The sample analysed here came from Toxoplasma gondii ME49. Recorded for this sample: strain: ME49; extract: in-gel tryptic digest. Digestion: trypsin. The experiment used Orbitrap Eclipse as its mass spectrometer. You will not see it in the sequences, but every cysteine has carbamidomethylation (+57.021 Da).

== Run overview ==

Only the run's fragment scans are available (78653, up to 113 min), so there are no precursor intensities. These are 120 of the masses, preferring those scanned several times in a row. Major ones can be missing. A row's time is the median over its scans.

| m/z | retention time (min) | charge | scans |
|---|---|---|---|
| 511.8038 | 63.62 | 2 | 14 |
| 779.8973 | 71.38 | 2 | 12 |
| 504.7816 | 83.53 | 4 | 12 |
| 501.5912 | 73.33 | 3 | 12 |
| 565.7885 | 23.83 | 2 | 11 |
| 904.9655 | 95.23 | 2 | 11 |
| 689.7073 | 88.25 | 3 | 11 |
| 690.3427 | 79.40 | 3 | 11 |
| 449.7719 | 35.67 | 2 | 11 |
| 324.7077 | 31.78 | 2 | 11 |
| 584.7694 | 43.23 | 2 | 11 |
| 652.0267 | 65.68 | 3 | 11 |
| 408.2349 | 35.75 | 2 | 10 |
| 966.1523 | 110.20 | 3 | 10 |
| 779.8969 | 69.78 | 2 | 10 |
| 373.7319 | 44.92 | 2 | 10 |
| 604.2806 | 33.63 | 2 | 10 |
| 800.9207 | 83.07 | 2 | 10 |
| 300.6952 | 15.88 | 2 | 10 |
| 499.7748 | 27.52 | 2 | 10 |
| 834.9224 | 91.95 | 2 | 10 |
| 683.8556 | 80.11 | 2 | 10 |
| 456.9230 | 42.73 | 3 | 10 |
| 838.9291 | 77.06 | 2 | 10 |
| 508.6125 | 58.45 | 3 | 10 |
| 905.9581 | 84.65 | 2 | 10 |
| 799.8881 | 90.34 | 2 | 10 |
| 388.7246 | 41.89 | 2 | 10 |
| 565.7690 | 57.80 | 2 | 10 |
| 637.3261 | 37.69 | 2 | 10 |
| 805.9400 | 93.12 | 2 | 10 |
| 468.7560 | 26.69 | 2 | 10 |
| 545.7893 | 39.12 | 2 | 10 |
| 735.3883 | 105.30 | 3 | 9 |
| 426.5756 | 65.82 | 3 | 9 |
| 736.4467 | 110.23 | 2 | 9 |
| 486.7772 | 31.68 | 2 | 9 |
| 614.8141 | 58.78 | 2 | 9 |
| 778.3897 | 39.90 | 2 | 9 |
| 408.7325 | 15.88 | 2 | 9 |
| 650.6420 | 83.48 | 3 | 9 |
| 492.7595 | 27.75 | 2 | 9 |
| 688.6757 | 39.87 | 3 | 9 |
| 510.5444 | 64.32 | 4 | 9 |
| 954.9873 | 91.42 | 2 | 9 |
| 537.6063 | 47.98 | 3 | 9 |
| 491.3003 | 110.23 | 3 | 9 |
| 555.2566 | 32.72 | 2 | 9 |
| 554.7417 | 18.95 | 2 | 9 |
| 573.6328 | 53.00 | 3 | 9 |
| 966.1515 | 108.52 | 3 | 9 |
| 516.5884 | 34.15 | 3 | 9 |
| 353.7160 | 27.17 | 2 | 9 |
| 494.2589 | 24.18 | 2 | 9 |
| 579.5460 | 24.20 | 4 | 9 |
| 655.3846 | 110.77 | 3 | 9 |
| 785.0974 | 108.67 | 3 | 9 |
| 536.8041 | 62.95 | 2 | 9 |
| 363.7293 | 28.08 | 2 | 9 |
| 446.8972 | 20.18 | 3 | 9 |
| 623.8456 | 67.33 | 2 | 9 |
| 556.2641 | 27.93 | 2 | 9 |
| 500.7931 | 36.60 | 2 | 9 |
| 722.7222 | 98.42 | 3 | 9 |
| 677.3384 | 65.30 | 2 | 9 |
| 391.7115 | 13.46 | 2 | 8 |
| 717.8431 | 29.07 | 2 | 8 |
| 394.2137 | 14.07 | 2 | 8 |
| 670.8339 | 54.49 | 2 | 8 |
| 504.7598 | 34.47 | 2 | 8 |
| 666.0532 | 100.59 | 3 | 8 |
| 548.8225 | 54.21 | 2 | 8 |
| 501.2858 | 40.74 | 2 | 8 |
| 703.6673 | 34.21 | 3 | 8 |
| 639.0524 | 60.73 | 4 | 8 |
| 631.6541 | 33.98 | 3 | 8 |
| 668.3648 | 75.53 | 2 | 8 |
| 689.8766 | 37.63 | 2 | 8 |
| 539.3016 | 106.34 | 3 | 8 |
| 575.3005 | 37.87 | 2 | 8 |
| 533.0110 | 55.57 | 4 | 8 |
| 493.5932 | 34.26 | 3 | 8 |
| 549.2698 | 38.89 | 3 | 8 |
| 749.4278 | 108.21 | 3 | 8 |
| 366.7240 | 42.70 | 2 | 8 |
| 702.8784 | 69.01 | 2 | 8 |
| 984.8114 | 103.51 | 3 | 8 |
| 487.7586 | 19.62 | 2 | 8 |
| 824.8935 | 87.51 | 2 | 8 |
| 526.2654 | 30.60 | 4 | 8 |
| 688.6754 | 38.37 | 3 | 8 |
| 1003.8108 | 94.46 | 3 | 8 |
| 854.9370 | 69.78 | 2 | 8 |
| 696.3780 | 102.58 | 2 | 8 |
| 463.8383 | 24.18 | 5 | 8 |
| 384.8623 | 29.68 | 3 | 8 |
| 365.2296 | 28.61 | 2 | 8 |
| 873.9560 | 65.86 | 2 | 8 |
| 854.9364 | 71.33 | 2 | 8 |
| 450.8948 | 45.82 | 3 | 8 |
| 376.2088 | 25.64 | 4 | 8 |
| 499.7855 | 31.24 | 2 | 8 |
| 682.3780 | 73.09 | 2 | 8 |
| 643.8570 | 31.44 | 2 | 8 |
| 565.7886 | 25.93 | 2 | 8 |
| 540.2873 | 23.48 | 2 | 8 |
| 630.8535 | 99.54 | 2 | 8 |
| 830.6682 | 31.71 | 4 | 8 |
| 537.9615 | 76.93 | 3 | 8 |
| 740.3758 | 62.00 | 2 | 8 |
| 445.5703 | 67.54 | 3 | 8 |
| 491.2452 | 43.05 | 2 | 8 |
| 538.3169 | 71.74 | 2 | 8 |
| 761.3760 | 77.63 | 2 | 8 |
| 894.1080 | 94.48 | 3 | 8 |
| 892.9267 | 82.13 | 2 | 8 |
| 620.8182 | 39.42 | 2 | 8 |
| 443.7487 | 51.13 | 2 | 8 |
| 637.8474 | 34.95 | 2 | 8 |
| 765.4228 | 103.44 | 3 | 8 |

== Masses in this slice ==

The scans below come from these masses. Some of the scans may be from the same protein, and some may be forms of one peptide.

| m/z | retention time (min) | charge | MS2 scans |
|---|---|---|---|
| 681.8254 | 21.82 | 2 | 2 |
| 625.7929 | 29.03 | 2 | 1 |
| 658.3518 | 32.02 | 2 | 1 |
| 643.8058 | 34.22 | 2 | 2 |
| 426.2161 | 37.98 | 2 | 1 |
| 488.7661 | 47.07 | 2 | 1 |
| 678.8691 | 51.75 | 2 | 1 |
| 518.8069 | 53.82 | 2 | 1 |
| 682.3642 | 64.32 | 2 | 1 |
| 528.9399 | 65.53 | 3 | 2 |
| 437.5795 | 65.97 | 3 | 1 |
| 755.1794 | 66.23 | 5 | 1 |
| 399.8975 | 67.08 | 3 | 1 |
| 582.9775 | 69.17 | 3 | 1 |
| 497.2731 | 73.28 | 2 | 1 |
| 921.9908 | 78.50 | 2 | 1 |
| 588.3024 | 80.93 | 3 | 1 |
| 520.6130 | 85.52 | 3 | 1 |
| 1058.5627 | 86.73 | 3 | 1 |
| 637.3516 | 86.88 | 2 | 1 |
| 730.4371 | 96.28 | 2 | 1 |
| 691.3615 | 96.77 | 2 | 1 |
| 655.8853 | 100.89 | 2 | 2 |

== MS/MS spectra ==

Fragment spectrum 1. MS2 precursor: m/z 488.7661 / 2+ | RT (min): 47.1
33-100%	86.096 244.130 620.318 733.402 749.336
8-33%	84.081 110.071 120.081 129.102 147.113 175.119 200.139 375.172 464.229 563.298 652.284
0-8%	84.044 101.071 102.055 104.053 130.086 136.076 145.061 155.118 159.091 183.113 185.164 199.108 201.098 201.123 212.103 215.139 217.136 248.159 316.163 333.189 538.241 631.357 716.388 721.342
Top hit: SGVLGVMSAR, probability 99%
Explained peaks:
86.096 → imm. L/I
104.053 → imm. M
145.061 → b2
175.119 → y1
244.130 → b3
316.163 → y3-NH3
333.189 → y3
375.172 → int GVMS
464.229 → y4
563.298 → y5
620.318 → y6
733.402 → y7

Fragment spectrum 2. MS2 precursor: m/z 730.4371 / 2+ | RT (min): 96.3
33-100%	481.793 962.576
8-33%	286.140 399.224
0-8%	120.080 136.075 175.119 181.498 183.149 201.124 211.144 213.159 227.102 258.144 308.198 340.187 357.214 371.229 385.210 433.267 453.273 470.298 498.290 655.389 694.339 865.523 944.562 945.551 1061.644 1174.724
Top hit: DGLLVPPIGGPVLGR, probability 90%
Explained peaks:
175.119 → y1
183.149 → int PI-CO
211.144 → int PI
213.159 → int LV
258.144 → a3
286.140 → b3
308.198 → int PPI
371.229 → a4
399.224 → b4
433.267 → y9 2+
470.298 → a5
481.793 → y10 2+
498.290 → b5
655.389 → y7
865.523 → y9
945.551 → y10-NH3
962.576 → y10
1061.644 → y11
1174.724 → y12

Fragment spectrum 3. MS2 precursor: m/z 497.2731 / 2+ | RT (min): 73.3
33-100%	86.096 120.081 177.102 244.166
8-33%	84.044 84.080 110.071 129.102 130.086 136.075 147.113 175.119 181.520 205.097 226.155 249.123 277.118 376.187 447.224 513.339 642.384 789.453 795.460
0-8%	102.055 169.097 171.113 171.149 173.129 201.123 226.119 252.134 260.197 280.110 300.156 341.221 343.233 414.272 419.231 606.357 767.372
Top hit: GFFEVAVPK, probability 99%
Explained peaks:
84.044 → imm. E-H2O
84.080 → imm. K-NH3
102.055 → imm. E
120.081 → imm. F
129.102 → y1-H2O
130.086 → y1-NH3
147.113 → y1
171.113 → int VA
177.102 → a2
205.097 → b2
226.155 → y2-H2O
244.166 → y2
249.123 → int FE-CO
277.118 → int FE
300.156 → int EVA
343.233 → y3
376.187 → int FEV
414.272 → y4
447.224 → int FEVA
513.339 → y5
642.384 → y6
789.453 → y7

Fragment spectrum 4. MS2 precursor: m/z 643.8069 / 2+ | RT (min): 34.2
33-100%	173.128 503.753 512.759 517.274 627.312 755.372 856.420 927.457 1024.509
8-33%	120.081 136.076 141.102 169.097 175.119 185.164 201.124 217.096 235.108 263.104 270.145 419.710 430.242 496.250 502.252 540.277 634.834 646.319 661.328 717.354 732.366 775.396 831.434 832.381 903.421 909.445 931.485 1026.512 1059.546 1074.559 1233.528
Top hit: FDPATQSYTTR, probability 99%
Explained peaks:
120.081 → imm. F
136.076 → imm. Y
141.102 → int PA-CO
169.097 → int PA
175.119 → y1
235.108 → a2
263.104 → b2
270.145 → int PAT
419.710 → y7-H2O 2+
503.753 → y9-H2O 2+
512.759 → y9 2+
540.277 → y4
627.312 → y5
755.372 → y6
856.420 → y7
909.445 → y8-H2O
927.457 → y8
1024.509 → y9

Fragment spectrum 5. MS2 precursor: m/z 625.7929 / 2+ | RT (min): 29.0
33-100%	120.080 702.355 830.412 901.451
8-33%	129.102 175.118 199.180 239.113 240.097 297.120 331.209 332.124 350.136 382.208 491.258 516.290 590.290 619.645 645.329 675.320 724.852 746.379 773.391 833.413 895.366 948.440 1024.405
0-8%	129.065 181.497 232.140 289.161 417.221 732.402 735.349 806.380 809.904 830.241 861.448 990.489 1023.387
Top hit: DSFAGAGEVQGGR, probability 99%
Explained peaks:
120.080 → imm. F
129.065 → int AG
175.118 → y1
232.140 → y2
289.161 → y3
332.124 → b3-H2O
350.136 → b3
417.221 → y4
516.290 → y5
645.329 → y6
702.355 → y7
773.391 → y8
830.412 → y9
901.451 → y10
Apparently also in the isolation window: QQGLVASDKDSGVGSDVGR/3 at m/z 625.65, with y3 331.209, y6 590.290, y8 746.379, y9 833.413, y10 948.440

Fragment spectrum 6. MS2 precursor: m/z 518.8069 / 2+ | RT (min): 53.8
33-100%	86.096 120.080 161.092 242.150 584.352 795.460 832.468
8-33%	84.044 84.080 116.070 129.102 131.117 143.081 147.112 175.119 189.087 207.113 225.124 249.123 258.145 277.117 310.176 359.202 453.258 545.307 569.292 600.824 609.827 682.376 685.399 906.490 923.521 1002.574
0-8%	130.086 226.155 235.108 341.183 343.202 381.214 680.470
Top hit: LQILSTAYK, probability 99%
Explained peaks:
84.044 → imm. Q-NH3
84.080 → imm. K-NH3
86.096 → imm. L/I
129.102 → y1-H2O
130.086 → y1-NH3
147.112 → y1
225.124 → b2-NH3
242.150 → b2
310.176 → y2
381.214 → y3
453.258 → y8-H2O 2+
569.292 → y5
682.376 → y6
795.460 → y7
906.490 → y8-NH3
923.521 → y8
Apparently also in the isolation window: TSFESGLFTPKPSR/3 at m/z 518.60, with y1 175.119, b2 189.087, y3 359.202, y5 584.352, y6 685.399, y7 832.468, y9 1002.574

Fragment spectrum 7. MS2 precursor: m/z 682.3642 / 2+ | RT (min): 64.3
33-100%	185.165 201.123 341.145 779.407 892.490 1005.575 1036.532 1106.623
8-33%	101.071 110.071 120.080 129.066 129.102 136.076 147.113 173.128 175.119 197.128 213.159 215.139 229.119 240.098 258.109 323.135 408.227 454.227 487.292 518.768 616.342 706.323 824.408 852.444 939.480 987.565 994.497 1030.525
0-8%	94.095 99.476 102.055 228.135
Top hit: EQTLLYEQALR, probability 99%
Explained peaks:
101.071 → imm. Q
102.055 → a1
136.076 → imm. Y
175.119 → y1
197.128 → int TL-H2O
215.139 → int TL
240.098 → b2-H2O
258.109 → b2
341.145 → b3-H2O
454.227 → b4-H2O
616.342 → y5
779.407 → y6
892.490 → y7
987.565 → y8-H2O
1005.575 → y8
1106.623 → y9

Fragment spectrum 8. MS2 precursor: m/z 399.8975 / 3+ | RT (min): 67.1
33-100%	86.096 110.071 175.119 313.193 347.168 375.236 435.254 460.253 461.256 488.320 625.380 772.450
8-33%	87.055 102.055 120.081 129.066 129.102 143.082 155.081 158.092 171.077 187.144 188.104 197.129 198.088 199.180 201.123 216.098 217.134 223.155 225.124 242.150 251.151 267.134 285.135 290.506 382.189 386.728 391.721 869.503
Top hit: NTLPFHISIR, probability 99%
Explained peaks:
86.096 → imm. L/I
87.055 → a1
110.071 → imm. H
120.081 → imm. F
158.092 → y1-NH3
175.119 → y1
188.104 → a2
198.088 → b2-H2O
201.123 → int IS
216.098 → b2
223.155 → int HI-CO
251.151 → int HI
285.135 → int FH
290.506 → y7 3+
313.193 → y5 2+
347.168 → b6-NH3 2+
375.236 → y3
382.189 → int PFH
386.728 → y6 2+
435.254 → y7 2+
488.320 → y4
625.380 → y5
772.450 → y6
869.503 → y7

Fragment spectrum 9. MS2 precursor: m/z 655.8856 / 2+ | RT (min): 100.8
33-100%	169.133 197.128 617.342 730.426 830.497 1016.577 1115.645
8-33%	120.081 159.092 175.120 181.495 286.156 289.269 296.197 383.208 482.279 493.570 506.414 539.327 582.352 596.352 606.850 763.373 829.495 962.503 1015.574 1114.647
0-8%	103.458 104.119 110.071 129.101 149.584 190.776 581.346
Top hit: VPVWVLPFPTR, probability 99%
Explained peaks:
120.081 → imm. F
159.092 → imm. W
169.133 → a2
175.120 → y1
197.128 → b2
286.156 → int VW
296.197 → b3
383.208 → int PVW
482.279 → b4
581.346 → b5
617.342 → y5
730.426 → y6
829.495 → y7
1015.574 → y8
1114.647 → y9

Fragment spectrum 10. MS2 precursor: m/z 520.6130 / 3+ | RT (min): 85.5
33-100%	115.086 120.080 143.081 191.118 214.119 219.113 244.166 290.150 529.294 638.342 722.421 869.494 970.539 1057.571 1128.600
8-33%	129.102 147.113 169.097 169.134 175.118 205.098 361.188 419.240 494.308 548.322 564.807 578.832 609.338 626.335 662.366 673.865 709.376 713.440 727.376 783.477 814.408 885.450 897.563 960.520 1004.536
Top hit: AAAAFASTFLDHLPK, probability 99%
Explained peaks:
115.086 → a2
120.080 → imm. F
129.102 → y1-H2O
143.081 → b2
147.113 → y1
191.118 → int AF-CO
214.119 → b3
219.113 → int AF
244.166 → y2
290.150 → int AAF
361.188 → int AAAF
494.308 → y4
529.294 → y9 2+
564.807 → y10 2+
609.338 → y5
638.342 → y11 2+
673.865 → y12 2+
709.376 → y13 2+
722.421 → y6
869.494 → y7
970.539 → y8
1057.571 → y9
1128.600 → y10

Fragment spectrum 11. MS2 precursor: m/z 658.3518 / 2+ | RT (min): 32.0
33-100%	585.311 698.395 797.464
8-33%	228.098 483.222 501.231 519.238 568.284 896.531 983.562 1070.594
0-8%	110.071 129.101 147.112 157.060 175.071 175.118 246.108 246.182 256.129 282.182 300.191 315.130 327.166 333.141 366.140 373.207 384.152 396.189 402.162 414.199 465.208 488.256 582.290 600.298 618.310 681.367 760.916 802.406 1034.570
Top hit: SSASSVVIPGQQR, probability 99%
Explained peaks:
157.060 → b2-H2O
175.071 → b2
175.118 → y1
228.098 → b3-H2O
246.108 → b3
315.130 → b4-H2O
333.141 → b4
373.207 → int SSVV
402.162 → b5-H2O
488.256 → y4
501.231 → b6-H2O
519.238 → b6
568.284 → y5-NH3
585.311 → y5
600.298 → b7-H2O
618.310 → b7
681.367 → y6-NH3
698.395 → y6
797.464 → y7
896.531 → y8
983.562 → y9
1070.594 → y10

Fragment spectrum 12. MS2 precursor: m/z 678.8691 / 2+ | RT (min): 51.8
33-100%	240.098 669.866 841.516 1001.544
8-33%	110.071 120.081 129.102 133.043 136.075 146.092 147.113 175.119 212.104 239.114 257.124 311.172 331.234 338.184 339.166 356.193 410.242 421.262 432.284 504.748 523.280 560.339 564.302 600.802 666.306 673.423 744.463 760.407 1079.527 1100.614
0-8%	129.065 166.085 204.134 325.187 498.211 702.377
Top hit: QQVCPALQTALK, probability 99%
Explained peaks:
129.102 → y1-H2O
133.043 → imm. C(cam)
147.113 → y1
239.114 → b2-H2O
240.098 → b2-NH3
257.124 → b2
331.234 → y3
338.184 → b3-H2O
339.166 → b3-NH3
356.193 → b3
410.242 → int PALQ
421.262 → y8 2+
432.284 → y4
498.211 → b4-H2O
560.339 → y5
666.306 → b6-H2O
669.866 → parent-H2O 2+
673.423 → y6
744.463 → y7
841.516 → y8
1001.544 → y9
1079.527 → b10-H2O
1100.614 → y10

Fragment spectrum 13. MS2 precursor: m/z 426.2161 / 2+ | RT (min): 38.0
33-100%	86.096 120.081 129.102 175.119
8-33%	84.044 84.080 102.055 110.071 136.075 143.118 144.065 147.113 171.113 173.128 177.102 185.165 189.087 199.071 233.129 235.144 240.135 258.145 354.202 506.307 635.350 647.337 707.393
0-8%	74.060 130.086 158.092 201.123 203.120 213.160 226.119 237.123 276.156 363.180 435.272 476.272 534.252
Top hit: DTEAIFR, probability 98%
Explained peaks:
74.060 → imm. T
84.044 → imm. E-H2O
86.096 → imm. L/I
102.055 → imm. E
120.081 → imm. F
158.092 → y1-NH3
175.119 → y1
189.087 → a2
199.071 → b2-H2O
435.272 → y3
506.307 → y4
635.350 → y5

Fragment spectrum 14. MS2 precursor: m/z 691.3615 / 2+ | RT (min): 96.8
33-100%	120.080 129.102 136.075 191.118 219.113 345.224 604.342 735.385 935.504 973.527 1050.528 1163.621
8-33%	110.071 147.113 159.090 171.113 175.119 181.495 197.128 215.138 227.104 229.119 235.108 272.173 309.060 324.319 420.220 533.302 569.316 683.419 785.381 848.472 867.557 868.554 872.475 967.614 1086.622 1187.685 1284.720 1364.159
Top hit: AFIDSLMALGTSR, probability 99%
Explained peaks:
120.080 → imm. F
171.113 → int LG
175.119 → y1
191.118 → a2
219.113 → b2
229.119 → int ID
420.220 → y4
533.302 → y5
604.342 → y6
735.385 → y7
848.472 → y8
935.504 → y9
1050.528 → y10
1163.621 → y11

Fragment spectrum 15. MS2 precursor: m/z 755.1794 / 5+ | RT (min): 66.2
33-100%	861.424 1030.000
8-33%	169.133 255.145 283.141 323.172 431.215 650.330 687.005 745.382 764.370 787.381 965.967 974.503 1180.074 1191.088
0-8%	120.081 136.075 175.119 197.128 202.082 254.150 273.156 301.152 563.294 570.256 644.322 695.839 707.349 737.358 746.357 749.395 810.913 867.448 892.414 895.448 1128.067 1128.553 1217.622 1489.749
Top hit: GGSVPGPGFAHGHLGPGAHVPASGEQPVGSVLPGGSPYQR, probability 90%
Explained peaks:
120.081 → imm. F
136.075 → imm. Y
169.133 → int VP-CO
175.119 → y1
197.128 → int VP
202.082 → b3
254.150 → int VPG
273.156 → a4
283.141 → b4-H2O
301.152 → b4
431.215 → y8 2+
563.294 → y4
570.256 → int PASGEQ
650.330 → y5
707.349 → y6
746.357 → y7-H2O
764.370 → y7
861.424 → y8
895.448 → b20 2+
974.503 → y9
1180.074 → b26 2+
1217.622 → y12

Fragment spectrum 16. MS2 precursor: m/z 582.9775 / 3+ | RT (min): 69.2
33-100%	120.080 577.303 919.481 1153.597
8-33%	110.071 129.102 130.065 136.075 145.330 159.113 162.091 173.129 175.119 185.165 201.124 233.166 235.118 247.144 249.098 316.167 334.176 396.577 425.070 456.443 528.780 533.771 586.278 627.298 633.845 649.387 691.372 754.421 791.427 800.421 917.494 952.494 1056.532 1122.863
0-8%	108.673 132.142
Top hit: FSVFLPHQETVTVSR, probability 99%
Explained peaks:
110.071 → imm. H
120.080 → imm. F
173.129 → int TV-CO
175.119 → y1
201.124 → int TV
235.118 → int PH
247.144 → int VF
316.167 → b3-H2O
334.176 → b3
528.780 → y9 2+
577.303 → y10 2+
633.845 → y11 2+
691.372 → b6
791.427 → y7
800.421 → y14 2+
919.481 → y8
1056.532 → y9
1153.597 → y10

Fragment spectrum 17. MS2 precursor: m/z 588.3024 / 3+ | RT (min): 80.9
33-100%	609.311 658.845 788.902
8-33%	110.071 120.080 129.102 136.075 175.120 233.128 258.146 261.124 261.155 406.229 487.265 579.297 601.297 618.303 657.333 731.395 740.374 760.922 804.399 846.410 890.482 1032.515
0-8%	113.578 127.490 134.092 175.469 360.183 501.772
Top hit: RTDLGNFIDIMPQSR, probability 99%
Explained peaks:
120.080 → imm. F
175.120 → y1
487.265 → y4
618.303 → y5
657.333 → b6
731.395 → y6
804.399 → b7
846.410 → y7
1032.515 → b9

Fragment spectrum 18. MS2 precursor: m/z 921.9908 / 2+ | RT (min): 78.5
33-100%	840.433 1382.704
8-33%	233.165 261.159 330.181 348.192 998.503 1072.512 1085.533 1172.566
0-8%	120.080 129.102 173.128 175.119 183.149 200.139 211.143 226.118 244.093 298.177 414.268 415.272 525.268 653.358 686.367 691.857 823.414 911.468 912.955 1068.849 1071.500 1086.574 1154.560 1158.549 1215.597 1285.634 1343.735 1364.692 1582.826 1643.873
Top hit: LFSIPLSSSAPGGPGQATR, probability 99%
Explained peaks:
120.080 → imm. F
175.119 → y1
183.149 → int IP-CO
211.143 → int IP
226.118 → int APG
233.165 → a2
261.159 → b2
298.177 → int SIP
330.181 → b3-H2O
348.192 → b3
691.857 → y15 2+
823.414 → y9-NH3
840.433 → y9
911.468 → y10
998.503 → y11
1085.533 → y12
1154.560 → y13-H2O
1172.566 → y13
1364.692 → y15-H2O
1382.704 → y15
1582.826 → y17

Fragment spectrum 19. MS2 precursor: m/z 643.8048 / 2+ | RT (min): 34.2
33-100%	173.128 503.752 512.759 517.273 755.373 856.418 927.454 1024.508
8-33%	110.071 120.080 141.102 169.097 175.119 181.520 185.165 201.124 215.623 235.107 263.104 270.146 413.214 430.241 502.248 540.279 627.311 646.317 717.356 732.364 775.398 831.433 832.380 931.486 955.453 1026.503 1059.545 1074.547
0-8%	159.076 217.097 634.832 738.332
The same precursor as scan 4 and at about the same time. Shared peaks include scan 4's y1, y4, y5, y6, y7, y8, y9 and y9 2+.
Top hit: FDPATQSYTTR, probability 99%
Explained peaks:
120.080 → imm. F
141.102 → int PA-CO
169.097 → int PA
175.119 → y1
235.107 → a2
263.104 → b2
270.146 → int PAT
503.752 → y9-H2O 2+
512.759 → y9 2+
540.279 → y4
627.311 → y5
755.373 → y6
856.418 → y7
927.454 → y8
1024.508 → y9

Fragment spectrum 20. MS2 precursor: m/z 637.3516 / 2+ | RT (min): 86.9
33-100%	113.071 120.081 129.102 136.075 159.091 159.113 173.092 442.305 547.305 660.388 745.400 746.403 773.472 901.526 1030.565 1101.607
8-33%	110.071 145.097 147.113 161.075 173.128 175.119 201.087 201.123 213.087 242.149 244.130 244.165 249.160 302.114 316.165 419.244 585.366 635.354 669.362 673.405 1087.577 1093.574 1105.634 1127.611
Top hit: TAAEQLLQLMR, probability 99%
Explained peaks:
145.097 → a2
173.092 → b2
175.119 → y1
244.130 → b3
419.244 → y3
547.305 → y4
660.388 → y5
773.472 → y6
901.526 → y7
1030.565 → y8
1101.607 → y9

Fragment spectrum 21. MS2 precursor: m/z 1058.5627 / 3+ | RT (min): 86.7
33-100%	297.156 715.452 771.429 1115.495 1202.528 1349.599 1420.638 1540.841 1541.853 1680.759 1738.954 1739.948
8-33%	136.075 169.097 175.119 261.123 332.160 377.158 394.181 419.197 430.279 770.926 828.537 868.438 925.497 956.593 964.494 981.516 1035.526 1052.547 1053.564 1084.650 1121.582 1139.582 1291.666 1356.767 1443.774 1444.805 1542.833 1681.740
Top hit: QGHAPYTLLASPAQPTPSGSQQQLTALAALR, probability 99%
Explained peaks:
136.075 → imm. Y
169.097 → int AP
175.119 → y1
261.123 → int PY
297.156 → int PAQ
332.160 → int APY
377.158 → b4-NH3
394.181 → b4
430.279 → y4
715.452 → y7
770.926 → y15 2+
828.537 → y8
868.438 → b8
925.497 → y18-NH3 2+
956.593 → y9
964.494 → b9-NH3
981.516 → b9
1035.526 → b10-NH3
1052.547 → b10
1084.650 → y10
1121.582 → b11-H2O
1139.582 → b11
1356.767 → y13
1443.774 → y14
1540.841 → y15
1541.853 → y15 M+1
1738.954 → y17
1739.948 → y17 M+1

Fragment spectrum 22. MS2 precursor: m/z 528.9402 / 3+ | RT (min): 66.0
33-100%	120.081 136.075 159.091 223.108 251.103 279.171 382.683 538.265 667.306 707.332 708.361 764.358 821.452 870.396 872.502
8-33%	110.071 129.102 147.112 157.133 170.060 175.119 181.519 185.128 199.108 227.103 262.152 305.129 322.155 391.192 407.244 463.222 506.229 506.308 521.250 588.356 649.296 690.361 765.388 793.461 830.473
Top hit: GIVHVSDLPEFESR, probability 99%
Explained peaks:
110.071 → imm. H
120.081 → imm. F
175.119 → y1
199.108 → int PE-CO
227.103 → int PE
262.152 → y2
382.683 → y6 2+
391.192 → y3
407.244 → b4
506.308 → b5
538.265 → y4
649.296 → y5-H2O
667.306 → y5
690.361 → b7-H2O
708.361 → b7
764.358 → y6
793.461 → a8
821.452 → b8

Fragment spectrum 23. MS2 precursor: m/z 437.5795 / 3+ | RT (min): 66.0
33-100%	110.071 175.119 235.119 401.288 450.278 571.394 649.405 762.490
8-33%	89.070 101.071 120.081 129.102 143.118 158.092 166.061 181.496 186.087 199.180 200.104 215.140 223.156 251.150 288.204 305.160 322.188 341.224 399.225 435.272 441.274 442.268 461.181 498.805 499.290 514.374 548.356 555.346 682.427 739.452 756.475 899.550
Top hit: AQDPHLTILFR, probability 99%
Explained peaks:
101.071 → imm. Q
110.071 → imm. H
120.081 → imm. F
158.092 → y1-NH3
175.119 → y1
200.104 → b2
215.140 → int LT
223.156 → int HL-CO
235.119 → int PH
251.150 → int HL
305.160 → y2-NH3
322.188 → y2
435.272 → y3
441.274 → y7-H2O 2+
450.278 → y7 2+
498.805 → y8 2+
548.356 → y4
649.405 → y5
762.490 → y6
899.550 → y7

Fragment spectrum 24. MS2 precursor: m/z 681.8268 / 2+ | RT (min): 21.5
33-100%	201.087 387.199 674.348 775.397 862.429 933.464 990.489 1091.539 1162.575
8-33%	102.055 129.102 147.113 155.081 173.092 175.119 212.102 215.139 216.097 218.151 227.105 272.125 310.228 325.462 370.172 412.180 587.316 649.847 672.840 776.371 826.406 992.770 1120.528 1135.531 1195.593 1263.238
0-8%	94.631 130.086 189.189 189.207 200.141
Top hit: AEATGASTSSLPDR, probability 99%
Explained peaks:
102.055 → imm. E
173.092 → a2
175.119 → y1
201.087 → b2
216.097 → int GAS
272.125 → b3
370.172 → y3-NH3
387.199 → y3
412.180 → b5-H2O
587.316 → y5
674.348 → y6
775.397 → y7
862.429 → y8
933.464 → y9
990.489 → y10
1091.539 → y11
1162.575 → y12

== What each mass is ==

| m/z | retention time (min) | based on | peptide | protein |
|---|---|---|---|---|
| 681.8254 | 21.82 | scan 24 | AEATGASTSSLPDR | Uncharacterized protein (S8GK56) |
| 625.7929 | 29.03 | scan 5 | DSFAGAGEVQGGR | Uncharacterized protein (S8GK56) |
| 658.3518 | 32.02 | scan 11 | SSASSVVIPGQQR | Uncharacterized protein (S8GK56) |
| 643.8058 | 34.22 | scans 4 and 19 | FDPATQSYTTR | Uncharacterized protein (S8GK56) |
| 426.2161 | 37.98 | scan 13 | DTEAIFR | Uncharacterized protein (S8GK56) |
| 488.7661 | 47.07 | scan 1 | SGVLGVMSAR | Uncharacterized protein (S8GK56) |
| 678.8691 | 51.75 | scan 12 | QQVCPALQTALK | Uncharacterized protein (S8GK56) |
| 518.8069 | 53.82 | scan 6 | LQILSTAYK | Uncharacterized protein (S8GK56) |
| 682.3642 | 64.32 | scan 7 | EQTLLYEQALR | Uncharacterized protein (S8GK56) |
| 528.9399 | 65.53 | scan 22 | GIVHVSDLPEFESR | Uncharacterized protein (S8GK56) |
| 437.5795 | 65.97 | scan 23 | AQDPHLTILFR | Uncharacterized protein (S8GK56) |
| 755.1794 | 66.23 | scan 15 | GGSVPGPGFAHGHLGPGAHVPASGEQPVGSVLPGGSPYQR | Uncharacterized protein (S8GK56) |
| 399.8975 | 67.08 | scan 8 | NTLPFHISIR | Uncharacterized protein (S8GK56) |
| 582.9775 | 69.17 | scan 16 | FSVFLPHQETVTVSR | Uncharacterized protein (S8GK56) |
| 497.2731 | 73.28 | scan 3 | GFFEVAVPK | Uncharacterized protein (S8GK56) |
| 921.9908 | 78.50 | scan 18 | LFSIPLSSSAPGGPGQATR | Uncharacterized protein (S8GK56) |
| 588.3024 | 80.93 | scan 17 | RTDLGNFIDIMPQSR | Uncharacterized protein (S8GK56) |
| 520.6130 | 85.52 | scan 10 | AAAAFASTFLDHLPK | Uncharacterized protein (S8GK56) |
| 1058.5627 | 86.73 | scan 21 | QGHAPYTLLASPAQPTPSGSQQQLTALAALR | Uncharacterized protein (S8GK56) |
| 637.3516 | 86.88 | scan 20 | TAAEQLLQLMR | Uncharacterized protein (S8GK56) |
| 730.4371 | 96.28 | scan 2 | DGLLVPPIGGPVLGR | Uncharacterized protein (S8GK56) |
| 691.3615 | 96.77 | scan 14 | AFIDSLMALGTSR | Uncharacterized protein (S8GK56) |
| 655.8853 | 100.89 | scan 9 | VPVWVLPFPTR | Uncharacterized protein (S8GK56) |

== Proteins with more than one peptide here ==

- Scans 1, 2, 3, 4, 5, 6, 7, 8, 9, 10, 11, 12, 13, 14, 15, 16, 17, 18, 19, 20, 21, 22, 23 and 24: 23 peptides of Uncharacterized protein (TGME49_232080, S8GK56). These scans cover residues 4648-4658, 4702-4712, 4757-4767, 4985-4999, 5026-5036, 5137-5176, 5189-5203, 5479-5497, 6404-6412, 7053-7065, 7481-7493, 7543-7553, 7643-7657, 7781-7790, 8065-8079, 8232-8245, 8616-8625, 8972-9002, 9482-9488, 9511-9524, 9716-9727, 10260-10268 and 10275-10287 of its 10329 residues.